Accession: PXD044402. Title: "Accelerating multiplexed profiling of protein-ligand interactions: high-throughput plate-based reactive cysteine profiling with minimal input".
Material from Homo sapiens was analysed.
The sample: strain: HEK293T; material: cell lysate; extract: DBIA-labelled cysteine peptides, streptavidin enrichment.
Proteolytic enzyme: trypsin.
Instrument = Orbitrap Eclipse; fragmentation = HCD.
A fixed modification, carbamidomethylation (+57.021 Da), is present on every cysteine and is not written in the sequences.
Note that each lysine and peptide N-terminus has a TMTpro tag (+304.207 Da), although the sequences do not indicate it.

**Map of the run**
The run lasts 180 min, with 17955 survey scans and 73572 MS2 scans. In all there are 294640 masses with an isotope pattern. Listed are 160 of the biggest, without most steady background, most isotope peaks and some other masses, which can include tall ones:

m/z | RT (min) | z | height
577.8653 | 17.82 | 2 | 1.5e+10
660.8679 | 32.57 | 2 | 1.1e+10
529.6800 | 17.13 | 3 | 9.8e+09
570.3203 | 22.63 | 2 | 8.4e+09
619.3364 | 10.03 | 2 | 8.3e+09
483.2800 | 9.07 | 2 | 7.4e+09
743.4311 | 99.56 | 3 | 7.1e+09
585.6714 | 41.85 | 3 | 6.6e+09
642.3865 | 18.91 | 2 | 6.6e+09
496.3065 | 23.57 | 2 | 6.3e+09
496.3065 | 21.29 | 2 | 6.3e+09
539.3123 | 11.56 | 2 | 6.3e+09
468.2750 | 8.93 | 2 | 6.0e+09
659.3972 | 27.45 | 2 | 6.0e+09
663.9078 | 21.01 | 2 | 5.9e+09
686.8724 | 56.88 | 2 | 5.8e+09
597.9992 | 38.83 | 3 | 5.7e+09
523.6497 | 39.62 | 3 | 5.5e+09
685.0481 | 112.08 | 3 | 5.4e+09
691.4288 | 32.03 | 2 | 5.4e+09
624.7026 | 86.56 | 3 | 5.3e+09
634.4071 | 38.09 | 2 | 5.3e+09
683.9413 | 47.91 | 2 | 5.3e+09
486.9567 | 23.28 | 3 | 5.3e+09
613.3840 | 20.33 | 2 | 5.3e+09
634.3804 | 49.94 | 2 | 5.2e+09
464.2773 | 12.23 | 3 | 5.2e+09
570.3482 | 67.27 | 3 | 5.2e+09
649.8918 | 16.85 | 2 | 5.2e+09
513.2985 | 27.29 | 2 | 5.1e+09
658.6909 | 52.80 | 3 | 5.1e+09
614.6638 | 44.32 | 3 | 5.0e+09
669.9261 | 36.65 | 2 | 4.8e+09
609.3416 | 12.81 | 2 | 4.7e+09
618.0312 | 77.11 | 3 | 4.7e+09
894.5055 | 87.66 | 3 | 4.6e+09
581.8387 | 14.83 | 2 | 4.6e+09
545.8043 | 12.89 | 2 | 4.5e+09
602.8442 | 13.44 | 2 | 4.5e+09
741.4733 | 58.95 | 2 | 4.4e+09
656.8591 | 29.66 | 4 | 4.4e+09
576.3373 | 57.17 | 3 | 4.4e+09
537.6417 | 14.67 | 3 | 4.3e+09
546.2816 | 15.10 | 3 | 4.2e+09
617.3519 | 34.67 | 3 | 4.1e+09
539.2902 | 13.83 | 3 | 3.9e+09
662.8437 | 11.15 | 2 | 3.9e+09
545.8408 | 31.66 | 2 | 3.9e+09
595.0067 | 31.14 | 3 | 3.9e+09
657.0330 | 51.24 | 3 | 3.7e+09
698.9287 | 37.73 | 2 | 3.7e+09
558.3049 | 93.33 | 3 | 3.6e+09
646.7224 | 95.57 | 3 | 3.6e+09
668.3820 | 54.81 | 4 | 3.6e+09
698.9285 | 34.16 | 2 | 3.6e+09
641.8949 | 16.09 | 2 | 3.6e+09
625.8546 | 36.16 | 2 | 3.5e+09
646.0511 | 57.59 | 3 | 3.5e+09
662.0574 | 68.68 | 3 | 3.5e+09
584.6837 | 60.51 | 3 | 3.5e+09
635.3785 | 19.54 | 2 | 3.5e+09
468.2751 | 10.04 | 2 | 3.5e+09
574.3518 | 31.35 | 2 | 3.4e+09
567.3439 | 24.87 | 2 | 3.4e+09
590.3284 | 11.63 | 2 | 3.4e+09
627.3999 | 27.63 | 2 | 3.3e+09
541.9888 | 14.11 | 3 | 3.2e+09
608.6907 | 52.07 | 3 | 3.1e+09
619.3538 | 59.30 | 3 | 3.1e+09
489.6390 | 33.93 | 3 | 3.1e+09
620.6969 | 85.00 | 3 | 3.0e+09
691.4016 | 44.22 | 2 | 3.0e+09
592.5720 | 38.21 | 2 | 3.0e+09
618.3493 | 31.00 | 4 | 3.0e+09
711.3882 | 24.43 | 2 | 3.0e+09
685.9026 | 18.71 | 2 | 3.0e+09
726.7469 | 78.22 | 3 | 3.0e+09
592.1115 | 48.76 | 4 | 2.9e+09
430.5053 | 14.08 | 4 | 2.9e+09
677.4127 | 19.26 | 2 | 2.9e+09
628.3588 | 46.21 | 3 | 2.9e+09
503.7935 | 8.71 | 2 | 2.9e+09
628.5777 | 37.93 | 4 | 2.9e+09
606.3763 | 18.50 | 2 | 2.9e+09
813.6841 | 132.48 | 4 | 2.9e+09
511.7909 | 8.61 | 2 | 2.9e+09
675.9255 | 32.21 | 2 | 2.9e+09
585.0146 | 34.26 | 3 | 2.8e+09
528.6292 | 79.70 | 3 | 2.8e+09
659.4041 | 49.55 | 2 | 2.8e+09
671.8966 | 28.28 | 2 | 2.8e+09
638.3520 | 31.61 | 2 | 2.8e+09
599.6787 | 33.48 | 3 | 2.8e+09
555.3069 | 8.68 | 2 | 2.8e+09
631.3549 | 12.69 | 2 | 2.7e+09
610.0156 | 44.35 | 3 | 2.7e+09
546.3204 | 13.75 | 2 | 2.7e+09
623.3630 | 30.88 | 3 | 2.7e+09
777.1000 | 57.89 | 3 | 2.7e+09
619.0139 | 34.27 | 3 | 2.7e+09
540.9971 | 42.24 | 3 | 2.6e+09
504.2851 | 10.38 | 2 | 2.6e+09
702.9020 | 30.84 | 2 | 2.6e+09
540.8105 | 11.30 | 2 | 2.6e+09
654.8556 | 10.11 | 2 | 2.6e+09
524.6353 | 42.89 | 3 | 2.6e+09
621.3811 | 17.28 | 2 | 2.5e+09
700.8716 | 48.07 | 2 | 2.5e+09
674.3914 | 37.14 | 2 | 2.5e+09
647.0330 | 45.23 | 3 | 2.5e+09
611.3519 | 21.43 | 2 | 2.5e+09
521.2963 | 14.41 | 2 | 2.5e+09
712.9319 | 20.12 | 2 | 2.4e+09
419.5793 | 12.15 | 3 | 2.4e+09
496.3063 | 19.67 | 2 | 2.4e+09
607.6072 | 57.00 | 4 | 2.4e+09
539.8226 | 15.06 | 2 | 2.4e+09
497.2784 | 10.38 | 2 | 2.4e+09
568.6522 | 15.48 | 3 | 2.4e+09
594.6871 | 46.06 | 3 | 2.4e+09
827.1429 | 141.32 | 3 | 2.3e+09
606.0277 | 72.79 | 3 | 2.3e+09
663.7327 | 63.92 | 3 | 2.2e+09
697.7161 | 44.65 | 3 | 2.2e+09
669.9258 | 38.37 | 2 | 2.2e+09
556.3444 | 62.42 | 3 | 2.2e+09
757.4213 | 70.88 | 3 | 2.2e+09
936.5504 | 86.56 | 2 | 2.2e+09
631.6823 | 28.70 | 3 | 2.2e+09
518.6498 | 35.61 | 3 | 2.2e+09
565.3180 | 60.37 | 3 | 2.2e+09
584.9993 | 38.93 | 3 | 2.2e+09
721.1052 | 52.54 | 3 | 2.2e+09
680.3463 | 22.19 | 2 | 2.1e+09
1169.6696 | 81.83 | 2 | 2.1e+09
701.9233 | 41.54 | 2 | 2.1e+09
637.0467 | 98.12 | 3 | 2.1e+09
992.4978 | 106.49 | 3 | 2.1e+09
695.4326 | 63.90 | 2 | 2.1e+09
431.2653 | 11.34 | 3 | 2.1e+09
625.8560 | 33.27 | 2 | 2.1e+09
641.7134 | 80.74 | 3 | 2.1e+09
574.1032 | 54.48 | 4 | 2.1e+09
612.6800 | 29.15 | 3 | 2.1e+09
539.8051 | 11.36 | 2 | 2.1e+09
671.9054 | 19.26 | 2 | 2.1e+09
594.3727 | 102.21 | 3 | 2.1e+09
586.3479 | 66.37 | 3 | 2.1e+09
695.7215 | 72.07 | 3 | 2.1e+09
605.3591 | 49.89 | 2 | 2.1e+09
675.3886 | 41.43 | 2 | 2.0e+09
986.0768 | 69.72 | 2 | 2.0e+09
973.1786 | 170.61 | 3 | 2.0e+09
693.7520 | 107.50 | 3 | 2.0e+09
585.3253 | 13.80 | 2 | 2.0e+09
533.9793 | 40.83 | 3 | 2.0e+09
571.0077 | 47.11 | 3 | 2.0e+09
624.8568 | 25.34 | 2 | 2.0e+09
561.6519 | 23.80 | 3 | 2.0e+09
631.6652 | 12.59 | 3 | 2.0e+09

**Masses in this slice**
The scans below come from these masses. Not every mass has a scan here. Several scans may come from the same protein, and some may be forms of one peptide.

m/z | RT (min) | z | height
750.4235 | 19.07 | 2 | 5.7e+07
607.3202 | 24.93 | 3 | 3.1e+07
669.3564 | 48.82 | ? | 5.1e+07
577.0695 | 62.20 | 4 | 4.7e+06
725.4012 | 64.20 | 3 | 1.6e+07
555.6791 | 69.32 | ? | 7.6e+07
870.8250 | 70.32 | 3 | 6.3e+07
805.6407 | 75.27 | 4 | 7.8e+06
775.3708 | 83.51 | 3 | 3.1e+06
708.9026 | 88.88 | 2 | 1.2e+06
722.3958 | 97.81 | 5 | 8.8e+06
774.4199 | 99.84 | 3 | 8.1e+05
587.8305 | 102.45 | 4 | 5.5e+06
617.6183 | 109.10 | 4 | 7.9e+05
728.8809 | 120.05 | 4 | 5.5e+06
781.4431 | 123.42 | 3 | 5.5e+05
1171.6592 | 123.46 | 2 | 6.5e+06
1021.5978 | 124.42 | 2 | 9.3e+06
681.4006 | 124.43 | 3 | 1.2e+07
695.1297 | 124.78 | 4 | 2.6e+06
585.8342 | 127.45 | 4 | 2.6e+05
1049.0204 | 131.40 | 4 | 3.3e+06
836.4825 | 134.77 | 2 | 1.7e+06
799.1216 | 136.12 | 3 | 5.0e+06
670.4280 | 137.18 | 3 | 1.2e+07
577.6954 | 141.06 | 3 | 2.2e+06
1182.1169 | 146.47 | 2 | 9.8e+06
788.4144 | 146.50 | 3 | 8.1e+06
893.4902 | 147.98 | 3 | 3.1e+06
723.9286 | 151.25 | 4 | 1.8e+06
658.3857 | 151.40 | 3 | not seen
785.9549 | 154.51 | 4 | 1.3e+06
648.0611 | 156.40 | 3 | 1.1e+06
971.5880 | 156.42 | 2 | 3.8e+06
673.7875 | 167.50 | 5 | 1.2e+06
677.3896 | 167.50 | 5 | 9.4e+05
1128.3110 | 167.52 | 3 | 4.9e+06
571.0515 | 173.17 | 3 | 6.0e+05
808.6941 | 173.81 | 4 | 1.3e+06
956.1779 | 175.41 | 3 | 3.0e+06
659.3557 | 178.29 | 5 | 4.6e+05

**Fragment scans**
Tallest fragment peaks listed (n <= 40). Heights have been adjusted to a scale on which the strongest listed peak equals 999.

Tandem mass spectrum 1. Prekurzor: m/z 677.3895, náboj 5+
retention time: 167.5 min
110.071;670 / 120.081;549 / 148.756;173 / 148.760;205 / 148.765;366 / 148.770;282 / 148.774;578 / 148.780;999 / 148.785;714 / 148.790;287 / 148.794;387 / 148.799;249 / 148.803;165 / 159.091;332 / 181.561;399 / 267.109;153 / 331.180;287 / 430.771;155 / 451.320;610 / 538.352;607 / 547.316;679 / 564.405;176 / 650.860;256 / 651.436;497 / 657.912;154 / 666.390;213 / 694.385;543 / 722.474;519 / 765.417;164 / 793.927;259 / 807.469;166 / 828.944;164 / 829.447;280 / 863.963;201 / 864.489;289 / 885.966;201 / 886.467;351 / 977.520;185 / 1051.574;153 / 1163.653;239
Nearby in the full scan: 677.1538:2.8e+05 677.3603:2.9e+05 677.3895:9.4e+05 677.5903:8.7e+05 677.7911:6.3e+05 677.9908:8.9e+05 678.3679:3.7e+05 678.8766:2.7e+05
Possible sequences:
* AGNFIGWLHIDGANLSVLLVEHALSK - strong, 90%
Assigned peaks:
110.071	H immonium
120.081	F immonium
159.091	W immonium
267.109	EH internal
451.320	y1
538.352	y2
547.316	b3
650.860	b9^2+
651.436	y3
666.390	a4
694.385	b4
722.474	y4
807.469	b5
828.944	b13^2+
829.447	b13^2+ isotope
864.489	b6
885.966	b14^2+
886.467	b14^2+ isotope
977.520	b16-NH3^2+
1163.653	b8

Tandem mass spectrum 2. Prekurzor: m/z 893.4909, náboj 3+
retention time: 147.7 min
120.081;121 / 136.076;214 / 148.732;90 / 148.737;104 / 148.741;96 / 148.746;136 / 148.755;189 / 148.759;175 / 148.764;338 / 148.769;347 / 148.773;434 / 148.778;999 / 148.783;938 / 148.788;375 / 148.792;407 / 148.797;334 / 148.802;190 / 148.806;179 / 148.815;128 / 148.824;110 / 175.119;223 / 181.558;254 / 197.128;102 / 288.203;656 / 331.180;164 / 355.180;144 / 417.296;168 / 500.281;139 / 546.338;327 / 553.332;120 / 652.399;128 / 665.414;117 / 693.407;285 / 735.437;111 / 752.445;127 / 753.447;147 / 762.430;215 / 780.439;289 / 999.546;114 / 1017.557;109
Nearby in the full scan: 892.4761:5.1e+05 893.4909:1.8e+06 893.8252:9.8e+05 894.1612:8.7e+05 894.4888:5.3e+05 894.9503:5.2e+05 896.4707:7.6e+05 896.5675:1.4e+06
Possible sequences:
* TFVTYTVYVSMIALERPDLR - strong, 90%
Assigned peaks:
120.081	F immonium
136.076	Y immonium
175.119	y1
288.203	y2
500.281	y4
553.332	b2
652.399	b3
735.437	b4-H2O
753.447	b4
999.546	b6-H2O
1017.557	b6

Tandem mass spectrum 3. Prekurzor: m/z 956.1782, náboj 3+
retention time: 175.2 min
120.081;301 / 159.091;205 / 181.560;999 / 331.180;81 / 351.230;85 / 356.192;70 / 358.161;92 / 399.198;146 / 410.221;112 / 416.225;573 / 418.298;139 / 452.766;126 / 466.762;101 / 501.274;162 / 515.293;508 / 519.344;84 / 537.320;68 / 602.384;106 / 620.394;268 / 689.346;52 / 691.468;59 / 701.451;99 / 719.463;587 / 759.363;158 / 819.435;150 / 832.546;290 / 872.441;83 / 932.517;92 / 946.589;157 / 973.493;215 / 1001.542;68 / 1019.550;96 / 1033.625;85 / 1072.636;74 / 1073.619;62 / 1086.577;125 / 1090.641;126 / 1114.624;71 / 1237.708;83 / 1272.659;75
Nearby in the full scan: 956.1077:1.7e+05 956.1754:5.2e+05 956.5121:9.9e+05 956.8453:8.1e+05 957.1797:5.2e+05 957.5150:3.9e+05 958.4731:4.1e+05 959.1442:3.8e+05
Possible sequences:
* LTTVLNSGFLDEWLTLEDVPSGR - very strong, 99%
Assigned peaks:
120.081	F immonium
159.091	W immonium
358.161	LDE internal
399.198	y4-NH3
416.225	y4
418.298	b1
515.293	y5
519.344	b2
602.384	b3-H2O
620.394	b3
691.468	a4
701.451	b4-H2O
719.463	b4
759.363	y7
832.546	b5
872.441	y8
946.589	b6
973.493	y9
1033.625	b7
1072.636	b8-H2O
1073.619	b8-NH3
1086.577	y10
1090.641	b8
1237.708	b9
1272.659	y11

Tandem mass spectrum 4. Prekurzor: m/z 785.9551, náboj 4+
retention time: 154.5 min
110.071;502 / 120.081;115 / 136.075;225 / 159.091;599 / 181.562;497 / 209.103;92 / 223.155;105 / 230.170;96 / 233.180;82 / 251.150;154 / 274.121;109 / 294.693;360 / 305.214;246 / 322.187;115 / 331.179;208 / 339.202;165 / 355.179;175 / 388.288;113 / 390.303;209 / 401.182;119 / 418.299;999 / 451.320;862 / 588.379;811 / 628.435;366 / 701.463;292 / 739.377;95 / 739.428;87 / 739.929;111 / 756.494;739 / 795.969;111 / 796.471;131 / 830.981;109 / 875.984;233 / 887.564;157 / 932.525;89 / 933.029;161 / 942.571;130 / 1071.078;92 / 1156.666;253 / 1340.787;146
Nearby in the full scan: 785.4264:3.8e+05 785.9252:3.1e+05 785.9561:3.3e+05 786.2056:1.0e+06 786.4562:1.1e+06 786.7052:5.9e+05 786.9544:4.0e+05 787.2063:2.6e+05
Possible sequences:
* LPLQWVDIAHLCLYNLSVIHK - very strong, 99%
Assigned peaks:
110.071	H immonium
136.075	Y immonium
159.091	W immonium
209.103	AH internal
223.155	HL-CO internal
251.150	HL internal
274.121	LC internal
294.693	y2^2+
305.214	tag ion
322.187	IAH internal
339.202	PLQ internal
390.303	a1
401.182	WVD internal
418.299	b1
451.320	y1
588.379	y2
628.435	b3
701.463	y3
739.377	PLQWVD internal
739.428	b10^2+
739.929	b10^2+ isotope
756.494	b4
795.969	b11^2+
796.471	b11^2+ isotope
875.984	b12^2+
887.564	y5
932.525	b13^2+
933.029	b13^2+ isotope
942.571	b5
1071.078	b15^2+
1156.666	b7
1340.787	b9

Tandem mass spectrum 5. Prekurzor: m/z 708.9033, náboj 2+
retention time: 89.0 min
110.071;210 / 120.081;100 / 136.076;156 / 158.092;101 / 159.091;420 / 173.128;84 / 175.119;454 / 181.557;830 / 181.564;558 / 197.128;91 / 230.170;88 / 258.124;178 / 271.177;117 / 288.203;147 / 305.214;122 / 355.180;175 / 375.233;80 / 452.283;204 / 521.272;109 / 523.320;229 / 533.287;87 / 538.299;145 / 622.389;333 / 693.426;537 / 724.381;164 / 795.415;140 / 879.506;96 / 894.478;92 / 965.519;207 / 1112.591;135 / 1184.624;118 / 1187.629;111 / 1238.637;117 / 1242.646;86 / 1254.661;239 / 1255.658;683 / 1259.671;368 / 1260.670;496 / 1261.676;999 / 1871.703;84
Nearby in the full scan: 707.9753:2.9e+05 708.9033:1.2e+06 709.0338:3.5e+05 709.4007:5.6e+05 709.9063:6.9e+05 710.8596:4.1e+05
Possible sequences:
* FAVAWYSLR - very strong, 99%
Assigned peaks:
120.081	F immonium
136.076	Y immonium
158.092	y1-NH3
159.091	W immonium
175.119	y1
271.177	y2-NH3
288.203	y2
305.214	tag ion
375.233	y3
452.283	b1
521.272	y4-NH3
523.320	b2
538.299	y4
622.389	b3
693.426	b4
724.381	y5
795.415	y6
879.506	b5
894.478	y7
965.519	y8

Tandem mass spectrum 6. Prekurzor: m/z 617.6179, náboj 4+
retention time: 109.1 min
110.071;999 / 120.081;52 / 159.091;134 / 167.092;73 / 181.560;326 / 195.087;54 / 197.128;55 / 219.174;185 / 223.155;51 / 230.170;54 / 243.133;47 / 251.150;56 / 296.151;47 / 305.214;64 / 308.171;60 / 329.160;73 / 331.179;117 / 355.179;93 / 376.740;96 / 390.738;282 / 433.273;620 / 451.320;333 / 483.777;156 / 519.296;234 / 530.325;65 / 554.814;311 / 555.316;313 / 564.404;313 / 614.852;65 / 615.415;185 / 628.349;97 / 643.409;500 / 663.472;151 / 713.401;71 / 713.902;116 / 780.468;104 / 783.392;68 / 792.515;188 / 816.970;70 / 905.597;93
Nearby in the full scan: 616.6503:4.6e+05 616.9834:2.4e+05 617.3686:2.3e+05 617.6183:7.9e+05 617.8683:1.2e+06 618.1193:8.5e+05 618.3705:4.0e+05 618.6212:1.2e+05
Possible sequences:
* QPLHWAAFLGHLEVLK - very strong, 99%
Assigned peaks:
110.071	H immonium
120.081	F immonium
159.091	W immonium
167.092	GH-CO internal
195.087	GH internal
223.155	LH-CO internal
243.133	LE internal
251.150	LH internal
305.214	tag ion
308.171	LGH internal
329.160	WAA internal
390.738	b4^2+
433.273	b1
451.320	y1
483.777	b5^2+
519.296	b6^2+
530.325	b2
554.814	b7^2+
555.316	b7^2+ isotope
564.404	y2
615.415	a3
628.349	b8^2+
643.409	b3
663.472	y3
713.401	b10^2+
713.902	b10^2+ isotope
780.468	b4
792.515	y4
905.597	y5

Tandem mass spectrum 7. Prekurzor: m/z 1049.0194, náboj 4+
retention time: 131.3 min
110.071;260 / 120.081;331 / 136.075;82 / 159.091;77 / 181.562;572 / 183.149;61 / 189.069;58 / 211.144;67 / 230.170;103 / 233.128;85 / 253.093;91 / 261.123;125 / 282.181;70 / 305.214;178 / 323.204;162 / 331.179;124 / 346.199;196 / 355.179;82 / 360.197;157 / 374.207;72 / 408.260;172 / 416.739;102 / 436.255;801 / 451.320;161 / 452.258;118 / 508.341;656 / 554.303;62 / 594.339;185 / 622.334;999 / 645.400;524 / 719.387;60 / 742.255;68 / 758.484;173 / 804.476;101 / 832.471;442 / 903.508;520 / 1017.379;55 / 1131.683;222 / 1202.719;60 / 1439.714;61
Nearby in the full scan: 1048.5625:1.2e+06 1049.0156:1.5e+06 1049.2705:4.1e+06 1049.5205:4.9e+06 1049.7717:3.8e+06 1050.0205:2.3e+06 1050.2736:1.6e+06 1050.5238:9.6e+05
Possible sequences:
* MWPLAFGSGMGLGMAYSNCQHDFQAPYLLHGK - strong, 90%
Assigned peaks:
110.071	H immonium
120.081	F immonium
136.075	Y immonium
159.091	W immonium
183.149	PL-CO internal
189.069	GM internal
211.144	PL internal
233.128	PY-CO internal
253.093	HD internal
261.123	PY internal
282.181	PLA internal
305.214	tag ion
323.204	y3^2+
374.207	PYL internal
408.260	a1
436.255	b1
451.320	y1
508.341	y2
594.339	a2
622.334	b2
645.400	y3
719.387	b3
758.484	y4
804.476	a4
832.471	b4
903.508	b5
1131.683	y7
1202.719	y8
1439.714	b11

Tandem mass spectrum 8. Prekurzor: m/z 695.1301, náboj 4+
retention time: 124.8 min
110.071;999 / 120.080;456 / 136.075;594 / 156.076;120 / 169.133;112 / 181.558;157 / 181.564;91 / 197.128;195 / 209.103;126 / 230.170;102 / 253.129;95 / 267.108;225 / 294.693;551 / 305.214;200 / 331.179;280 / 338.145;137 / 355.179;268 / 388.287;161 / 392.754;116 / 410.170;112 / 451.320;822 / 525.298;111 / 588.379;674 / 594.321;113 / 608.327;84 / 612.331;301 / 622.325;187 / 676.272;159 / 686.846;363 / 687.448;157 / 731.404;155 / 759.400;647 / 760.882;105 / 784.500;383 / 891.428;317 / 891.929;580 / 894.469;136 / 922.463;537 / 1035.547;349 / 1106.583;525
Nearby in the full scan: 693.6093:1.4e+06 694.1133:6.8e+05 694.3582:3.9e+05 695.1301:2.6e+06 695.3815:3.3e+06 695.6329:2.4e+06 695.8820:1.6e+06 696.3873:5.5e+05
Possible sequences:
* GYSFYLAHEFFDVLPVHK - very strong, 99%
Assigned peaks:
110.071	H immonium
120.080	F immonium
136.075	Y immonium
169.133	PV-CO internal
197.128	PV internal
209.103	AH internal
267.108	HE internal
294.693	y2^2+
305.214	tag ion
338.145	AHE internal
392.754	y4^2+
410.170	FFD internal
451.320	y1
525.298	b2
588.379	y2
594.321	b3-H2O
612.331	b3
622.325	b8^2+
686.846	b9^2+
687.448	y3
731.404	a4
759.400	b4
784.500	y4
891.428	b12^2+
891.929	b12^2+ isotope
894.469	a5
922.463	b5
1035.547	b6
1106.583	b7

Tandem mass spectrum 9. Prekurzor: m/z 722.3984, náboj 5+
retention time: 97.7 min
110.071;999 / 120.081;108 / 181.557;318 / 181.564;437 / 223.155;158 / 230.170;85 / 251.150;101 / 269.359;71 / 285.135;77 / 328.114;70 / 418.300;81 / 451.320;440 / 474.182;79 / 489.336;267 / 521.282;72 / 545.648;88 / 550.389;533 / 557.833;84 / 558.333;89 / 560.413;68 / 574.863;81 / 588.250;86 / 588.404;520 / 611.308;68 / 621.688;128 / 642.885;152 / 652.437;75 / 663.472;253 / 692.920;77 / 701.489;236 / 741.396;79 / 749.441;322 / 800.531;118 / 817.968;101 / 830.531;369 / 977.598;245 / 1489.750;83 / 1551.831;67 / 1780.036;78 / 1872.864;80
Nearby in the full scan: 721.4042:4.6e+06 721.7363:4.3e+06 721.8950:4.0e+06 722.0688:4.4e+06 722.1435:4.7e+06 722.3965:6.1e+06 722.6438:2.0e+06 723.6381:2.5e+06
Possible sequences:
* LAVIEFHLGVNHIDTEELSAGEEHLVK - very strong, 99%
Assigned peaks:
110.071	H immonium
120.081	F immonium
223.155	HL-CO internal
251.150	HL internal
285.135	FH internal
418.300	b1
451.320	y1
489.336	b2
545.648	b12^3+
550.389	y2
557.833	b7^2+
558.333	b7^2+ isotope
560.413	a3
588.404	b3
621.688	b14^3+
642.885	b9^2+
663.472	y3
701.489	b4
741.396	b17^3+
749.441	b11^2+
800.531	y4
817.968	b12^2+
830.531	b5
977.598	b6

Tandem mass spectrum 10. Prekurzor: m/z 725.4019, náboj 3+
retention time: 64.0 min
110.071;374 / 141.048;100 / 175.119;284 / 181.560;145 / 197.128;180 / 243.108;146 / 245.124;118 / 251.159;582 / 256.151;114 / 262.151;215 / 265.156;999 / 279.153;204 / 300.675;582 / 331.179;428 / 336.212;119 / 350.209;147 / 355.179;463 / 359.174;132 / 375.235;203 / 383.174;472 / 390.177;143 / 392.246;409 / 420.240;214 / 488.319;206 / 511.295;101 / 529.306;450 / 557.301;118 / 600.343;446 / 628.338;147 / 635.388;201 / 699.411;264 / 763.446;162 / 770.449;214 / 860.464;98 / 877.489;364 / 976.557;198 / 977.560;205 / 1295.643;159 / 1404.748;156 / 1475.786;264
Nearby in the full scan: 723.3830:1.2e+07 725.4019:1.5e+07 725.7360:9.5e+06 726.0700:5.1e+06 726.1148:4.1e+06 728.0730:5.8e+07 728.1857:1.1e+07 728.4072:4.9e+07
Possible sequences:
* DHLVRVAN[Deamidated]EAEFILSR - moderate, 65%
* DHLVRVANEAEFILSR isolated at M+1 - very weak, 25%
Deamidation and a 13C precursor both add about 1 Da.
Assigned peaks under the best match:
110.071	H immonium
175.119	y1
245.124	y2-NH3
262.151	y2
279.153	b2^2+
375.235	y3
392.246	a1
420.240	b1
488.319	y4
529.306	a2
557.301	b2
635.388	y5

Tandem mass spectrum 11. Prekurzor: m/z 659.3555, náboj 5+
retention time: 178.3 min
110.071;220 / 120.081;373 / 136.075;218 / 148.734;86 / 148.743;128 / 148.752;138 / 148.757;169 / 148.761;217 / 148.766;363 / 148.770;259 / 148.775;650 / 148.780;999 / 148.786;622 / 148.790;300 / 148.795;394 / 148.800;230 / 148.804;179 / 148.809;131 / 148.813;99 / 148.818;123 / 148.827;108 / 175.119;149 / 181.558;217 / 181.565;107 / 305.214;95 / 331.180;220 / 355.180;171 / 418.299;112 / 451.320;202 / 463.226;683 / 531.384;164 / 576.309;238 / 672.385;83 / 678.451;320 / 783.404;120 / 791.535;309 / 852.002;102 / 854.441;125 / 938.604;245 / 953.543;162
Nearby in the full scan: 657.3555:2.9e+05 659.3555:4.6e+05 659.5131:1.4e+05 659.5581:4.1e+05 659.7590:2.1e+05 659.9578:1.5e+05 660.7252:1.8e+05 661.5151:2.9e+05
Possible sequences:
* LLFIFLLGHDIDFGHM[Oxidation]EAVNLLSSNR isolated at M+1 - moderate, 75%
* LLFIFLLGHDIDFGHM[Oxidation]EAVN[Deamidated]LLSSNR - very weak, 15%
Deamidation and a 13C precursor both add about 1 Da.
Assigned peaks under the best match:
110.071	H immonium
120.081	F immonium
175.119	y1
305.214	tag ion
418.299	b1
463.226	y4
531.384	b2
576.309	y5
678.451	b3
791.535	b4
938.604	b5
953.543	b14^2+

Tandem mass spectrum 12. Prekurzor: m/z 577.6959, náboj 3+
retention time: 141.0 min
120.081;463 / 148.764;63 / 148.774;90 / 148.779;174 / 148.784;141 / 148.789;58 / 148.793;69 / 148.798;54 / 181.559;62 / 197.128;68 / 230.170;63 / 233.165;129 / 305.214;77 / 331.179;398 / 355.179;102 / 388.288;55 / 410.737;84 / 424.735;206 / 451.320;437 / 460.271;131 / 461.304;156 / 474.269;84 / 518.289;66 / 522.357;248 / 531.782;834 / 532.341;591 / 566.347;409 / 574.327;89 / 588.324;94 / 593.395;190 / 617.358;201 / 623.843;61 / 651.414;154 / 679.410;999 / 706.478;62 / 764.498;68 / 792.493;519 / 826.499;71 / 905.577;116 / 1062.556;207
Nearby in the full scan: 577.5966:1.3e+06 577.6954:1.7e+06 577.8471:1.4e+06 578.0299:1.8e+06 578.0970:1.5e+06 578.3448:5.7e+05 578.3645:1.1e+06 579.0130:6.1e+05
Possible sequences:
* GVAFILFLDK - very strong, 99%
Assigned peaks:
120.081	F immonium
305.214	tag ion
451.320	y1
461.304	b2
532.341	b3
566.347	y2
651.414	a4
679.410	b4
764.498	a5
792.493	b5
826.499	y4
905.577	b6

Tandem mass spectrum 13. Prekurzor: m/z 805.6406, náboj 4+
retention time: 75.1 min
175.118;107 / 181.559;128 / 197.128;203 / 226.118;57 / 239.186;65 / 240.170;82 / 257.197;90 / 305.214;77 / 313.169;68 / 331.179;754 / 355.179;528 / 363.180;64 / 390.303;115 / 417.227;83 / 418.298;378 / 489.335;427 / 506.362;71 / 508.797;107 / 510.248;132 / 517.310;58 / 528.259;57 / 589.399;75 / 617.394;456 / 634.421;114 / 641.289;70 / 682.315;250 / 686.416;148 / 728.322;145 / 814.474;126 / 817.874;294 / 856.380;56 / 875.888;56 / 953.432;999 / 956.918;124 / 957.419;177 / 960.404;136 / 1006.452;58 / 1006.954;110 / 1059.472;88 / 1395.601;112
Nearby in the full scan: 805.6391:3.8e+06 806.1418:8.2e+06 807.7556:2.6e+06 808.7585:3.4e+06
Possible sequences:
* VRLAQCQVYDMRPETDPQSMFGMR - strong, 90%
Assigned peaks:
175.118	y1
305.214	tag ion
363.180	y3
510.248	y4
641.289	y5
728.322	y6
856.380	y7
953.432	y8
1395.601	y12

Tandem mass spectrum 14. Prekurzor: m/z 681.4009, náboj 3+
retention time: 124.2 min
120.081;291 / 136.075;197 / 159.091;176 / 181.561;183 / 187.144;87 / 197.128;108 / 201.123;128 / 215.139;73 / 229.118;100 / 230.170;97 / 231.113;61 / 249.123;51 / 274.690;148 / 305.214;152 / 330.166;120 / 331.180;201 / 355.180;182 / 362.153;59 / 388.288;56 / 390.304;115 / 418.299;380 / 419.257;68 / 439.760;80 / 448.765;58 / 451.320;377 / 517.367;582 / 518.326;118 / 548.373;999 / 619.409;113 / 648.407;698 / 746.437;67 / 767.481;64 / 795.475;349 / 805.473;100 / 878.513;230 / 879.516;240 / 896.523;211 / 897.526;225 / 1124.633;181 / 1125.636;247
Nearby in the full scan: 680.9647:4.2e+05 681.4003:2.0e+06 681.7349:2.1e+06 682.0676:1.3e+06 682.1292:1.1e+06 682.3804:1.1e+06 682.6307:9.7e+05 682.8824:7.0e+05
Possible sequences:
* IVMFTIDIGEAPK - very strong, 99%
Assigned peaks:
120.081	F immonium
187.144	TI-CO internal
197.128	TI-H2O internal
201.123	ID-CO internal
215.139	TI internal
229.118	ID internal
231.113	FT-H2O internal
249.123	FT internal
274.690	y2^2+
305.214	tag ion
330.166	TID internal
390.304	a1
418.299	b1
451.320	y1
517.367	b2
548.373	y2
619.409	y3
648.407	b3
767.481	a4
795.475	b4
805.473	y5
878.513	b5-H2O
879.516	b5-H2O isotope
896.523	b5
897.526	b5 isotope
1124.633	b7
1125.636	b7 isotope

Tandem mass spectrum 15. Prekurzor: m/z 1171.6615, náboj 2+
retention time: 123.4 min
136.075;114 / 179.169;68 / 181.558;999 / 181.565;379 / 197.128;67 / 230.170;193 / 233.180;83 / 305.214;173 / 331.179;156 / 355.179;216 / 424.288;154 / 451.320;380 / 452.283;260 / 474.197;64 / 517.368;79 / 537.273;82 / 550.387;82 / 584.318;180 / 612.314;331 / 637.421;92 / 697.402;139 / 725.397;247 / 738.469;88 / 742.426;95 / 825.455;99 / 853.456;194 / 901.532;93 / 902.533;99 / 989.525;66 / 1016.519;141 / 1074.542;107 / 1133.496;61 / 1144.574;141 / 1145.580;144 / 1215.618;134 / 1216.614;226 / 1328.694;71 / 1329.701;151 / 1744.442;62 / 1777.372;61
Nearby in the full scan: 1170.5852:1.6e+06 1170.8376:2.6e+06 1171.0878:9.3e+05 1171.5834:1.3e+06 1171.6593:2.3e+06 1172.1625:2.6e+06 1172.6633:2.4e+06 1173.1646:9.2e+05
Possible sequences:
* FCLQYGAALIYTSVK - very strong, 99%
Assigned peaks:
136.075	Y immonium
305.214	tag ion
424.288	a1
451.320	y1
452.283	b1
550.387	y2
584.318	a2
612.314	b2
637.421	y3
697.402	a3
725.397	b3
738.469	y4
853.456	b4
901.532	y5
902.533	y5 isotope
1016.519	b5
1144.574	b7
1145.580	b7 isotope
1215.618	b8
1328.694	b9

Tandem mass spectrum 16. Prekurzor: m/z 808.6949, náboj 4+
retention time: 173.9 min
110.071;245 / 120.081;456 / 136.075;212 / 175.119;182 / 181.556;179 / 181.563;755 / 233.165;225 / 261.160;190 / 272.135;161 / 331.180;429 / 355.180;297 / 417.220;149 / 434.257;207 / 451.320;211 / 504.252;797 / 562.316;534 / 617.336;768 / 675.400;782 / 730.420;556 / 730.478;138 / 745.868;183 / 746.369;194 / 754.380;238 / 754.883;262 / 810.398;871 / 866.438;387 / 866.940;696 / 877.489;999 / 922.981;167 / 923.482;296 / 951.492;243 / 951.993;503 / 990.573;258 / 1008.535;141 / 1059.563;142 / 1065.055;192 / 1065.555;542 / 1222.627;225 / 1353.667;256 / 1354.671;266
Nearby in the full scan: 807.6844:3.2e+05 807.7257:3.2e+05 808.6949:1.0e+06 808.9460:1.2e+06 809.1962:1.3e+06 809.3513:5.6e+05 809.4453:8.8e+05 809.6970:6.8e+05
Possible sequences:
* EQLPESAYMHQLLGLNLLFLLSQNR - very strong, 99%
Assigned peaks:
110.071	H immonium
120.081	F immonium
136.075	Y immonium
175.119	y1
233.165	LF-CO internal
261.160	LF internal
272.135	y2-NH3
417.220	y3
434.257	b1
504.252	y4
562.316	b2
617.336	y5
675.400	b3
730.420	y6
745.868	b10^2+
746.369	b10^2+ isotope
866.438	b12^2+
866.940	b12^2+ isotope
877.489	y7
922.981	b13^2+
923.482	b13^2+ isotope
951.492	b14^2+
951.993	b14^2+ isotope
990.573	y8
1059.563	b7
1065.055	b16^2+
1222.627	b8
1353.667	b9
1354.671	b9 isotope

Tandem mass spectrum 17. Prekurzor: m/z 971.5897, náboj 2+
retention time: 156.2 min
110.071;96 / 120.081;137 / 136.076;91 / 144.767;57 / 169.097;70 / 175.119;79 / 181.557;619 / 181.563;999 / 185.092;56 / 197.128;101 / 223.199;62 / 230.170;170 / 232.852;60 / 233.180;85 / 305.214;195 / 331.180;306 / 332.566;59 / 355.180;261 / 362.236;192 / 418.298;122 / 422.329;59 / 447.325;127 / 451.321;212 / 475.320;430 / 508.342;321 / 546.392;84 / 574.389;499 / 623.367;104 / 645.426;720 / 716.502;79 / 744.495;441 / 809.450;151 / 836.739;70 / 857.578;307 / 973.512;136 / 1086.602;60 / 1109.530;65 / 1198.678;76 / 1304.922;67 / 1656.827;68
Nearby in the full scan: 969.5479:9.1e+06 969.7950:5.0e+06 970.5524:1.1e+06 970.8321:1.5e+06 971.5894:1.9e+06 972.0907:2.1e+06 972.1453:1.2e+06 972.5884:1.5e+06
Possible sequences:
* GLVAVLLYWDGK - very strong, 99%
Assigned peaks:
136.076	Y immonium
305.214	tag ion
362.236	b1
447.325	a2
451.321	y1
475.320	b2
508.342	y2
546.392	a3
574.389	b3
623.367	y3
645.426	b4
716.502	a5
744.495	b5
809.450	y4
857.578	b6
1198.678	y7

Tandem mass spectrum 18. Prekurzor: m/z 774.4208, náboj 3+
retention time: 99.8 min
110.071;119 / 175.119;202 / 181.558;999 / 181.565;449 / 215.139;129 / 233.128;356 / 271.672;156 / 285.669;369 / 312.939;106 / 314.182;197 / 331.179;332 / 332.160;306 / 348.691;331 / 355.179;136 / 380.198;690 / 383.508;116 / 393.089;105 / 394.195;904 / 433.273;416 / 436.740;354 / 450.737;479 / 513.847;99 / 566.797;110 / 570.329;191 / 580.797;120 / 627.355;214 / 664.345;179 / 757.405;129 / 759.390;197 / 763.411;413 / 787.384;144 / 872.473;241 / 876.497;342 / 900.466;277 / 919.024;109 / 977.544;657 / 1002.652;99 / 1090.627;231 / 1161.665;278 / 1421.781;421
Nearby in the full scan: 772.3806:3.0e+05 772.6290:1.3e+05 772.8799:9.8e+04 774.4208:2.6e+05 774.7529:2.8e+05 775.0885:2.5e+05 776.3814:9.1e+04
Possible sequences:
* QHGCLPYAITIVASMTVR - very strong, 99%
Assigned peaks:
110.071	H immonium
175.119	y1
215.139	IT internal
285.669	b2^2+
314.182	b3^2+
332.160	PYA internal
394.195	b4^2+
433.273	b1
450.737	b5^2+
570.329	b2
580.797	b7^2+
627.355	b3
664.345	y6
759.390	a4
763.411	y7
787.384	b4
872.473	a5
876.497	y8
900.466	b5
977.544	y9
1090.627	y10
1161.665	y11
1421.781	y13

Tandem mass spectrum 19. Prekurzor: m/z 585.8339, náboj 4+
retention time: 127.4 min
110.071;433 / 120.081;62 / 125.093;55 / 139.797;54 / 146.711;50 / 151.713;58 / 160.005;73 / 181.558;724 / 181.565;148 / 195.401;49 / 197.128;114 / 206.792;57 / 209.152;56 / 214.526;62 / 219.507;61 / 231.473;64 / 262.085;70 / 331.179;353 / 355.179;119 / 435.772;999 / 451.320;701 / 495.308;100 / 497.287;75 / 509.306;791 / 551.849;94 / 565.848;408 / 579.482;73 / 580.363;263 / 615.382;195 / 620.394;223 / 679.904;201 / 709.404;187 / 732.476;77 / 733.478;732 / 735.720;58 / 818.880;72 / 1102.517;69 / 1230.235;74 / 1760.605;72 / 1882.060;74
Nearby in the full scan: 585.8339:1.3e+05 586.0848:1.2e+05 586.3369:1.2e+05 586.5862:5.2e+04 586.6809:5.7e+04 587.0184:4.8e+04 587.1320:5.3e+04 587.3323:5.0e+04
Possible sequences:
* TTLLHFLVEICEEK - very strong, 99%
Assigned peaks:
110.071	H immonium
120.081	F immonium
435.772	b5^2+
451.320	y1
497.287	HFLV internal
509.306	b6^2+
565.848	b7^2+
580.363	y2
615.382	b8^2+
620.394	b3
679.904	b9^2+
709.404	y3
733.478	b4

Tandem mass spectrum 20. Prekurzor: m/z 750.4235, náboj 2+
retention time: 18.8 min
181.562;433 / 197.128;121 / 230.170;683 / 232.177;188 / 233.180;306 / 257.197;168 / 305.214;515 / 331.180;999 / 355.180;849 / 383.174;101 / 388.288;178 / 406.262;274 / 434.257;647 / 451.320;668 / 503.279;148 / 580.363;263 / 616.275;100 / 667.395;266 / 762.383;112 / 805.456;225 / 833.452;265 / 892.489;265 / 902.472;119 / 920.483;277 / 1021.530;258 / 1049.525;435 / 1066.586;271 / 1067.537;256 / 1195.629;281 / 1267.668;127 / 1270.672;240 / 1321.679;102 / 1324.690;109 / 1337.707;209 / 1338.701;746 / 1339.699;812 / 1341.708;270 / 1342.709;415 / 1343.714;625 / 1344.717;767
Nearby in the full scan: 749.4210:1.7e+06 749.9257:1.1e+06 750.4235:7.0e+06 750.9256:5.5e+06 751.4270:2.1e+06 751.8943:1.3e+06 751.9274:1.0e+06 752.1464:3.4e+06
Possible sequences: no reliable match

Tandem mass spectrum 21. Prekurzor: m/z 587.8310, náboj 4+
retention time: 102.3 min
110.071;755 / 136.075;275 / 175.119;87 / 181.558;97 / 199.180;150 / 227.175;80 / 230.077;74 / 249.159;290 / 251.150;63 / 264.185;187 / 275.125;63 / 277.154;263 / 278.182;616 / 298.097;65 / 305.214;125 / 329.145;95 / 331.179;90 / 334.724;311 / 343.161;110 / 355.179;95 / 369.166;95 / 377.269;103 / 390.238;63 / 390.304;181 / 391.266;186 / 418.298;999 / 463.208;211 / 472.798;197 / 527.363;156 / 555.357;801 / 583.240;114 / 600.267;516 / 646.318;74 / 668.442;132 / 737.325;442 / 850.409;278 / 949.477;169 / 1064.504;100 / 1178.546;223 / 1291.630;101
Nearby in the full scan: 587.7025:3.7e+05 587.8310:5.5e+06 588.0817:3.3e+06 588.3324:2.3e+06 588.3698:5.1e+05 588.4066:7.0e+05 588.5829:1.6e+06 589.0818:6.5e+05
Possible sequences:
* LHLIYLINDVLHHCQR - very strong, 99%
Assigned peaks:
110.071	H immonium
136.075	Y immonium
175.119	y1
199.180	LI-CO internal
227.175	LI internal
230.077	ND internal
249.159	IY-CO internal
251.150	HL internal
275.125	HH internal
277.154	IY internal
278.182	b2^2+
298.097	HC internal
305.214	tag ion
329.145	NDV internal
334.724	b3^2+
343.161	IND internal
369.166	y5^2+
390.238	LIY internal
390.304	a1
391.266	b4^2+
418.298	b1
463.208	y3
472.798	b5^2+
527.363	a2
555.357	b2
583.240	y4-NH3
600.267	y4
646.318	y10^2+
668.442	b3
737.325	y5
850.409	y6
949.477	y7
1064.504	y8
1178.546	y9
1291.630	y10

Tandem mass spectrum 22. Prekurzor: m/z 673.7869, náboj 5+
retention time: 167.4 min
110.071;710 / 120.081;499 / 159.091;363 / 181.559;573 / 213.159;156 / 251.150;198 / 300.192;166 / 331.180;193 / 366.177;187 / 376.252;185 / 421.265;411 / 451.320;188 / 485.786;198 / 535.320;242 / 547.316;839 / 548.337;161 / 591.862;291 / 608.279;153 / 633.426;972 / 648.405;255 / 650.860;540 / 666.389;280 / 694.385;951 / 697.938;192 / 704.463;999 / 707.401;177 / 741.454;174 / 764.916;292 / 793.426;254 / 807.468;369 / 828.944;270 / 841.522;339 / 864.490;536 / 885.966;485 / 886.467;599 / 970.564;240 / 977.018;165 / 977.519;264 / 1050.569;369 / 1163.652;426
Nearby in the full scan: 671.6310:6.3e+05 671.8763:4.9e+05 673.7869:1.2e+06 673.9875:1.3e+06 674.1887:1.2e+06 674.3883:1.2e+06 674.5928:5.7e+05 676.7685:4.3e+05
Relative to scan 1, this peptide measures about 18.01 Da lighter. The peaks in common include that scan's b4, b5, b6, b8, b9^2+, b13^2+, b14^2+ and y1. Shifted by that mass: scan 1's y3 to 633.426, y4 to 704.463.
Possible sequences:
* AGNFIGWLHIDGANLSVLLVEHALS[Dehydrated]K - strong, 90%
Assigned peaks:
110.071	H immonium
120.081	F immonium
159.091	W immonium
213.159	VL internal
251.150	LH internal
300.192	LSV internal
366.177	HID internal
376.252	b1
421.265	y5^2+
451.320	y1
485.786	y6^2+
535.320	y7^2+
547.316	b3
591.862	y8^2+
633.426	y3
648.405	y9^2+
650.860	b9^2+
666.389	a4
694.385	b4
697.938	y10^2+
704.463	y4
707.401	b10^2+
741.454	y11^2+
764.916	b11^2+
793.426	b12^2+
807.468	b5
828.944	b13^2+
841.522	y5
864.490	b6
885.966	b14^2+
886.467	b14^2+ isotope
970.564	y6
977.018	b16-H2O^2+
977.519	b16-NH3^2+
1050.569	b7
1163.652	b8

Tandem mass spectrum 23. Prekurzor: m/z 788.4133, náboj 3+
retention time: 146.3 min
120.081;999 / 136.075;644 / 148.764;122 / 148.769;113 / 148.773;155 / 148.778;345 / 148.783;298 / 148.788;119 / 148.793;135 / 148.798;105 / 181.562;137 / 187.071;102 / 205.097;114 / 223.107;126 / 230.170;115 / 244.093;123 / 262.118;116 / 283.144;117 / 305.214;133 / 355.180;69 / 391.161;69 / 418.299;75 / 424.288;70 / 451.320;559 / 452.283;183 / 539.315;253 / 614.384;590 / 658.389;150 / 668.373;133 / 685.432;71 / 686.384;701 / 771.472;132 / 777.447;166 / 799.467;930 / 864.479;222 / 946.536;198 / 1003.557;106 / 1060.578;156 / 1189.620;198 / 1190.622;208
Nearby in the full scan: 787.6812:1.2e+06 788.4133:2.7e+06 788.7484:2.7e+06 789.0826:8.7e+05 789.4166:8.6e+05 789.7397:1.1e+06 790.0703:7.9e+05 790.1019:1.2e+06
Possible sequences:
* FSFLFGGEFYSYYK - very strong, 99%
Assigned peaks:
120.081	F immonium
136.075	Y immonium
187.071	GE internal
205.097	FG internal
244.093	GGE internal
262.118	FGG internal
305.214	tag ion
391.161	FGGE internal
424.288	a1
451.320	y1
452.283	b1
539.315	b2
614.384	y2
658.389	a3
668.373	b3-H2O
686.384	b3
771.472	a4
777.447	y3
799.467	b4
864.479	y4
946.536	b5
1003.557	b6
1060.578	b7
1189.620	b8
1190.622	b8 isotope

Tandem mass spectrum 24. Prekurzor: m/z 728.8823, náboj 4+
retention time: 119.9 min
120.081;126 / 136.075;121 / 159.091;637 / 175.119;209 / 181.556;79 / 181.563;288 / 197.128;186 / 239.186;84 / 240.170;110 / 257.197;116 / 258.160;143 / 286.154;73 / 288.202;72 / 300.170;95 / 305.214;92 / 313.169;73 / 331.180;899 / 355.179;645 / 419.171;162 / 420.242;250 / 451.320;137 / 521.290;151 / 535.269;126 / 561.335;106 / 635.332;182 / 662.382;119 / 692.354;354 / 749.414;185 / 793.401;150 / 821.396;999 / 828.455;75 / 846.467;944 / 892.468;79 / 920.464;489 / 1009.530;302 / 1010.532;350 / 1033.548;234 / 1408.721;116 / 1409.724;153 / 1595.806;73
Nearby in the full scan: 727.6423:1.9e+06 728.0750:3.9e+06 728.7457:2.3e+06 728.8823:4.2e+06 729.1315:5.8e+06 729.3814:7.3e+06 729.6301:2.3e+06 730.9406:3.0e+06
Possible sequences:
* DTNGENIAESLVAEGLATRREGM[Oxidation]R isolated at M+3 - moderate, 80%
Assigned peaks:
175.119	y1
305.214	tag ion
420.242	b1
521.290	b2
635.332	b3
692.354	b4
793.401	a5
821.396	b5

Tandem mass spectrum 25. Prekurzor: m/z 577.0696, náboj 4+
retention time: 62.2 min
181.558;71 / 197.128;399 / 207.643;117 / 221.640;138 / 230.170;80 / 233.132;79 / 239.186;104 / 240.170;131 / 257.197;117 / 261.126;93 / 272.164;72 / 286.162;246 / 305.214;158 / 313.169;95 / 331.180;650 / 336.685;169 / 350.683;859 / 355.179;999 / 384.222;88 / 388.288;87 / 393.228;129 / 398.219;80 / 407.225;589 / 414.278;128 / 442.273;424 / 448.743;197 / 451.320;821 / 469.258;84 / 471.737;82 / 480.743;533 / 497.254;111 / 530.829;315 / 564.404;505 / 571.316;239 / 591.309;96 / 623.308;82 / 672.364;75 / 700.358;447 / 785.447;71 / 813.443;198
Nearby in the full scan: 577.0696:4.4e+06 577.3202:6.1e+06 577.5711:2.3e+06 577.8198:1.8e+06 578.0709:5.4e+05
Possible sequences:
* GNM[Oxidation]RAQQSAVRLTEIGPR isolated at M+1 - moderate, 65%
Assigned peaks:
221.640	y4^2+
286.162	y5^2+
305.214	tag ion
336.685	y6^2+
384.222	y7-H2O^2+
393.228	y7^2+
442.273	y4
571.316	y5
623.308	b3
672.364	y6
785.447	y7

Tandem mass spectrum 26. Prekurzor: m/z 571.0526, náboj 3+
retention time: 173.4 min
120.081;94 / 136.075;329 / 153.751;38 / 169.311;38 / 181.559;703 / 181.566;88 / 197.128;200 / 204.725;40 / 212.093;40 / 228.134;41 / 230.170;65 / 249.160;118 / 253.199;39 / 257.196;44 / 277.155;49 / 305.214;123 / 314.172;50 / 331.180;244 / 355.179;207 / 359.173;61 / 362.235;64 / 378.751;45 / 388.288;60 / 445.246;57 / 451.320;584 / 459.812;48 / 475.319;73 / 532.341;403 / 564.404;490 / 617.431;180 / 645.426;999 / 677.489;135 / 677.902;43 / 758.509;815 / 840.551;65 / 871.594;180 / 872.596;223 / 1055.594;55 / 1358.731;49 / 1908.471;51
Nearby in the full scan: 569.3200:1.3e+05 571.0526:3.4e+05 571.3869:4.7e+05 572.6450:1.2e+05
Possible sequences:
* GLGIIIYLLK - very strong, 99%
Assigned peaks:
136.075	Y immonium
249.160	IY-CO internal
277.155	IY internal
305.214	tag ion
362.235	b1
451.320	y1
475.319	b2
532.341	b3
564.404	y2
617.431	a4
645.426	b4
677.489	y3
758.509	b5
840.551	y4
871.594	b6

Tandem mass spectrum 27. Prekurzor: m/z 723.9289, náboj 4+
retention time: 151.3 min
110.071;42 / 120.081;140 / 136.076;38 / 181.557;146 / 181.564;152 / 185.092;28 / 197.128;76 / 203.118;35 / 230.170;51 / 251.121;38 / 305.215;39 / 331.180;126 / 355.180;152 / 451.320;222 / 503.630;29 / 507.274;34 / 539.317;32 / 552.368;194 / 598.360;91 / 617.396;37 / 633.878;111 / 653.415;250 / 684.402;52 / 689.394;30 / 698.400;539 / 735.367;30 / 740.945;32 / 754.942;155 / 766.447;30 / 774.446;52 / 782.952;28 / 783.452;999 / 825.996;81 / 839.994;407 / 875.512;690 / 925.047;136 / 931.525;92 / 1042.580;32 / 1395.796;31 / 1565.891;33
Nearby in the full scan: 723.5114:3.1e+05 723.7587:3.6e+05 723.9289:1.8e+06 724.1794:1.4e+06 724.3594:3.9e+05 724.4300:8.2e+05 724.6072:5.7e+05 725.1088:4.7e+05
Possible sequences:
* QGLRPIPEAEIGLAVIFMTTK - very strong, 99%
Assigned peaks:
120.081	F immonium
305.215	tag ion
451.320	y1
552.368	y2
598.360	b8^2+
633.878	b9^2+
653.415	y3
684.402	y10-NH3^2+
689.394	b10-H2O^2+
698.400	b10^2+
740.945	y11-NH3^2+
754.942	b11^2+
766.447	y4-H2O
774.446	b12-H2O^2+
783.452	b12^2+
839.994	b13^2+
875.512	b14^2+
925.047	b15^2+
931.525	y5
1395.796	b10
1565.891	b12

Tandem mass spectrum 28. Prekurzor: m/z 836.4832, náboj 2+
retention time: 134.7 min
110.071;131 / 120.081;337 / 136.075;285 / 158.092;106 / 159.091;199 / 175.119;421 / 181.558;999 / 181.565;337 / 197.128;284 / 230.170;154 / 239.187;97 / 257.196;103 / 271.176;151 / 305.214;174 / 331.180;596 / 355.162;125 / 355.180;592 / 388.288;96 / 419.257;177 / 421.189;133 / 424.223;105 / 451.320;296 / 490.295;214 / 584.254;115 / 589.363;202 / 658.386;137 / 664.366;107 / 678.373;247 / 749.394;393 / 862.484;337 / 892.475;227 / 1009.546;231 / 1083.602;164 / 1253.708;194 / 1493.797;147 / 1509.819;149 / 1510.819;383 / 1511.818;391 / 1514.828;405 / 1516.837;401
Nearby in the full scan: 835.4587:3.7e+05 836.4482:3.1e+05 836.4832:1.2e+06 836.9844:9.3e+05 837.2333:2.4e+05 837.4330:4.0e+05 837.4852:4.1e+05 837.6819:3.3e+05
Possible sequences:
* NAVCIFYLVLR - very strong, 99%
Assigned peaks:
120.081	F immonium
136.075	Y immonium
158.092	y1-NH3
175.119	y1
271.176	y2-NH3
305.214	tag ion
419.257	b1
421.189	CIF internal
424.223	IFY internal
490.295	b2
584.254	CIFY internal
589.363	b3
749.394	b4
862.484	b5
1009.546	b6
1083.602	y8
1253.708	y10

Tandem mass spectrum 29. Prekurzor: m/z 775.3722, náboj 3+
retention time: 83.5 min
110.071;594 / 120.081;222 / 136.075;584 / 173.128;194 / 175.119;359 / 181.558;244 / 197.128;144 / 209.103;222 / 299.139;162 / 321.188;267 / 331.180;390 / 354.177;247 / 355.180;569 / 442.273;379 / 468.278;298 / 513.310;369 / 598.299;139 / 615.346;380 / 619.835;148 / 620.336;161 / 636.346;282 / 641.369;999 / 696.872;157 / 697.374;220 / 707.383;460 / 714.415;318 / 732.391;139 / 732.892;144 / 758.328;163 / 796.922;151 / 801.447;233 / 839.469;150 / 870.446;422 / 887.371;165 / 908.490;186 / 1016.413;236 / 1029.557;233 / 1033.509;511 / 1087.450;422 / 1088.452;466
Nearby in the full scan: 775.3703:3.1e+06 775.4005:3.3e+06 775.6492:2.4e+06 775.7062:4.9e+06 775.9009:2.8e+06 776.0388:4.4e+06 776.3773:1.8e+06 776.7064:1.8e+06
Possible sequences:
* YFVSIDAHAEECFFER - very strong, 99%
Assigned peaks:
110.071	H immonium
120.081	F immonium
136.075	Y immonium
175.119	y1
468.278	b1
598.299	y4
615.346	b2
714.415	b3
758.328	y5
801.447	b4
887.371	y6
1016.413	y7
1029.557	b6
1087.450	y8
1088.452	y8 isotope

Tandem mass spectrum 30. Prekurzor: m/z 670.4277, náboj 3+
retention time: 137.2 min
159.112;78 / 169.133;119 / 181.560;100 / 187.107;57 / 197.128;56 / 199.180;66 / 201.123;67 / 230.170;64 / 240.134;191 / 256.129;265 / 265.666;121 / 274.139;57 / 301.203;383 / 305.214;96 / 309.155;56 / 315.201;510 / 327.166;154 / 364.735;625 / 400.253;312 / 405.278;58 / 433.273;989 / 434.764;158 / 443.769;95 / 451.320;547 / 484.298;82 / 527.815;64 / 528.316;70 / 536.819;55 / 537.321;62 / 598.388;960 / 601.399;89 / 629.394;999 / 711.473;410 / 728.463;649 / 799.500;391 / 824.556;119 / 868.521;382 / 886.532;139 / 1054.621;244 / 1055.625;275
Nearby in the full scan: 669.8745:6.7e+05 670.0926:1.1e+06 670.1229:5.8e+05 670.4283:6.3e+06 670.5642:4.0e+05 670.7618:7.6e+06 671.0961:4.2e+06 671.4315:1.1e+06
Possible sequences:
* QPVVASVSLLIFK - very strong, 99%
Assigned peaks:
159.112	SV-CO internal
169.133	PV-CO internal
187.107	SV internal
197.128	PV internal
201.123	SL internal
256.129	SVS-H2O internal
274.139	SVS internal
305.214	tag ion
405.278	a1
433.273	b1
451.320	y1
598.388	y2
601.399	a3
629.394	b3
711.473	y3
728.463	b4
799.500	b5
824.556	y4
868.521	b6-H2O
886.532	b6
1054.621	b8-H2O
1055.625	b8-H2O isotope

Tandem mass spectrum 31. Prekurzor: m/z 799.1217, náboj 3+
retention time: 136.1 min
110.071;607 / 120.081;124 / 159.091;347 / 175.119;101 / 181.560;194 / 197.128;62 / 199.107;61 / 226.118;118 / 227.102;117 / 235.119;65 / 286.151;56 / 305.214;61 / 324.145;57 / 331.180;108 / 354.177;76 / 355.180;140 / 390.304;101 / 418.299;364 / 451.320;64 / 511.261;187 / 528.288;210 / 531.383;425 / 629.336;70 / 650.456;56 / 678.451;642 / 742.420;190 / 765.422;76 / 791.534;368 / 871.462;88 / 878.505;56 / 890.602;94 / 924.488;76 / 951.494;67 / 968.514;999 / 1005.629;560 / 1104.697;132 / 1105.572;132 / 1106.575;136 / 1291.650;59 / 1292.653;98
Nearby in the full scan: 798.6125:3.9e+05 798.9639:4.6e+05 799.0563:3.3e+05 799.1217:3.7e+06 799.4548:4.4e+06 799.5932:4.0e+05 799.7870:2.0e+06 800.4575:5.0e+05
Possible sequences:
* LIFIVDVWHPELTPQQR - very strong, 99%
Assigned peaks:
110.071	H immonium
120.081	F immonium
159.091	W immonium
175.119	y1
199.107	TP internal
226.118	PQ internal
227.102	PE internal
235.119	HP internal
286.151	y2-NH3
305.214	tag ion
324.145	WH internal
354.177	PQQ internal
390.304	a1
418.299	b1
511.261	y4-NH3
528.288	y4
531.383	b2
629.336	y5
650.456	a3
678.451	b3
742.420	y6
791.534	b4
871.462	y7
890.602	b5
951.494	y8-NH3
968.514	y8
1005.629	b6
1104.697	b7
1105.572	y9
1106.575	y9 isotope
1291.650	y10

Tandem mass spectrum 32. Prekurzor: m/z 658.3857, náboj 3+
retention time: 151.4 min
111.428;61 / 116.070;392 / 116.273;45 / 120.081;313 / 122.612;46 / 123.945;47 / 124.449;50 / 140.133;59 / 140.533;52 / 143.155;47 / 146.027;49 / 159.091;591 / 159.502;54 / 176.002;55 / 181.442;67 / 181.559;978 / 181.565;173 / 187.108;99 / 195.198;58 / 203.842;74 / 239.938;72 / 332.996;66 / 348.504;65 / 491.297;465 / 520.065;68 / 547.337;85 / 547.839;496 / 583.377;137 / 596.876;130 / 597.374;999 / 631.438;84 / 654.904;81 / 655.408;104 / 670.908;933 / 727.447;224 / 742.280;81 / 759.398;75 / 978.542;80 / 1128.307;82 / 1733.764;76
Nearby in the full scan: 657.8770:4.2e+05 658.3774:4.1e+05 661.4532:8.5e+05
Possible sequences:
* KEDLVFIFWAP - very strong, 99%
Assigned peaks:
116.070	y1
120.081	F immonium
159.091	W immonium
187.108	y2
491.297	b3^2+
547.839	b4^2+
597.374	b5^2+
670.908	b6^2+
727.447	b7^2+

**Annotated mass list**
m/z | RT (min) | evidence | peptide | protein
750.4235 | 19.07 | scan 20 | unassigned | -
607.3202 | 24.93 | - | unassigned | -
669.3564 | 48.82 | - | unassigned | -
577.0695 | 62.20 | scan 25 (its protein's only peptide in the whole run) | GNM[Oxidation]RAQQSAVRLTEIGPR isolated at M+1 (uncertain) | PPAN, if the peptide is right (rests on one peptide)
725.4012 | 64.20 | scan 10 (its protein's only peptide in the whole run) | DHLVRVAN[Deamidated]EAEFILSR (uncertain) | LRBA (rests on one peptide)
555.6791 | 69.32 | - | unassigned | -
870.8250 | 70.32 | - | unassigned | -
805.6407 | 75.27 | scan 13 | VRLAQCQVYDMRPETDPQSMFGMR | NUP205
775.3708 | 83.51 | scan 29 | YFVSIDAHAEECFFER | TMED2
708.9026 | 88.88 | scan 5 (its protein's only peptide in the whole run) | FAVAWYSLR | IGSF3 (rests on one peptide)
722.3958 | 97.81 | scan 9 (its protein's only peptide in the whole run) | LAVIEFHLGVNHIDTEELSAGEEHLVK | KIFBP (rests on one peptide)
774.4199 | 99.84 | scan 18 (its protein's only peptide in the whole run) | QHGCLPYAITIVASMTVR | DHX37 (rests on one peptide)
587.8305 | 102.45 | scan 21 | LHLIYLINDVLHHCQR | CHERP
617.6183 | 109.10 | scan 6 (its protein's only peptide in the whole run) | QPLHWAAFLGHLEVLK | ANKRD52 (rests on one peptide)
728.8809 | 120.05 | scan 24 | DTNGENIAESLVAEGLATRREGM[Oxidation]R isolated at M+3 (uncertain) | SND1, if the peptide is right
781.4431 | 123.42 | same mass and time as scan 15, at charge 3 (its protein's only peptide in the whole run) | FCLQYGAALIYTSVK | DYNC1LI1 (or a close relative) (rests on one peptide)
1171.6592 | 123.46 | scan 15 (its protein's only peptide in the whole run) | FCLQYGAALIYTSVK | DYNC1LI1 (or a close relative) (rests on one peptide)
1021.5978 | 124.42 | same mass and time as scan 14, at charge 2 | IVMFTIDIGEAPK | TMED2
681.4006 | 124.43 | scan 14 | IVMFTIDIGEAPK | TMED2
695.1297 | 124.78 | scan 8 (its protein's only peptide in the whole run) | GYSFYLAHEFFDVLPVHK | NDUFAF7 (rests on one peptide)
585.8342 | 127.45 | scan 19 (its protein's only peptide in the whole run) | TTLLHFLVEICEEK | DIAPH3 (rests on one peptide)
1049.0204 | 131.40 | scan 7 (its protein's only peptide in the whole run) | MWPLAFGSGMGLGMAYSNCQHDFQAPYLLHGK | MICOS10 (rests on one peptide)
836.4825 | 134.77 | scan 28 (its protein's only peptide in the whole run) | NAVCIFYLVLR | FDFT1 (rests on one peptide)
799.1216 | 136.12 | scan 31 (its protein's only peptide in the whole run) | LIFIVDVWHPELTPQQR | ASPH (rests on one peptide)
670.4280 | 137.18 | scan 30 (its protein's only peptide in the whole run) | QPVVASVSLLIFK | MECR (rests on one peptide)
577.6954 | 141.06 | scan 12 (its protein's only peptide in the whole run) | GVAFILFLDK | ZCRB1 (rests on one peptide)
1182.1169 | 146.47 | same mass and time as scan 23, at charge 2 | FSFLFGGEFYSYYK | CHERP
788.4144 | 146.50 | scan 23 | FSFLFGGEFYSYYK | CHERP
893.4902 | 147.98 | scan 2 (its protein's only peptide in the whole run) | TFVTYTVYVSMIALERPDLR | PSMD6 (rests on one peptide)
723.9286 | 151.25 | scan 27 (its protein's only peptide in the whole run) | QGLRPIPEAEIGLAVIFMTTK | NBN (rests on one peptide)
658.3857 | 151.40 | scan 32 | KEDLVFIFWAP | CFL1 (or a close relative)
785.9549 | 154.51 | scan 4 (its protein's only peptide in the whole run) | LPLQWVDIAHLCLYNLSVIHK | MTF2 (rests on one peptide)
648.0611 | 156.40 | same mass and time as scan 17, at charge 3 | GLVAVLLYWDGK | NUP205
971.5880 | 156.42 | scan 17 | GLVAVLLYWDGK | NUP205
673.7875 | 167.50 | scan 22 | AGNFIGWLHIDGANLSVLLVEHALS[Dehydrated]K | SND1
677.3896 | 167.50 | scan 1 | AGNFIGWLHIDGANLSVLLVEHALSK | SND1
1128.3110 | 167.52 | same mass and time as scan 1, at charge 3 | AGNFIGWLHIDGANLSVLLVEHALSK | SND1
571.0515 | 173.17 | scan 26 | GLGIIIYLLK | NUP205
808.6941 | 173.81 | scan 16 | EQLPESAYMHQLLGLNLLFLLSQNR | PSMD8
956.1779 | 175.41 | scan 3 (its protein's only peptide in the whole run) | LTTVLNSGFLDEWLTLEDVPSGR | ESYT1 (rests on one peptide)
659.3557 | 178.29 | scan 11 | LLFIFLLGHDIDFGHM[Oxidation]EAVNLLSSNR isolated at M+1 (uncertain) | AP2A2

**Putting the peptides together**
- Scans 13, 17 and 26: 3 peptides of Nuclear pore complex protein Nup205 (NUP205, Q92621). These scans cover residues 128-139, 1580-1603 and 1811-1820 of its 2012 residues.
- Scans 14 and 29: 2 peptides of Transmembrane emp24 domain-containing protein 2 (TMED2, Q15363). These scans cover residues 21-36 and 105-117 of its 201 residues.
- Scans 21 and 23: 2 peptides of Calcium homeostasis endoplasmic reticulum protein (CHERP, Q8IWX8). These scans cover residues 44-57 and 212-227 of its 916 residues.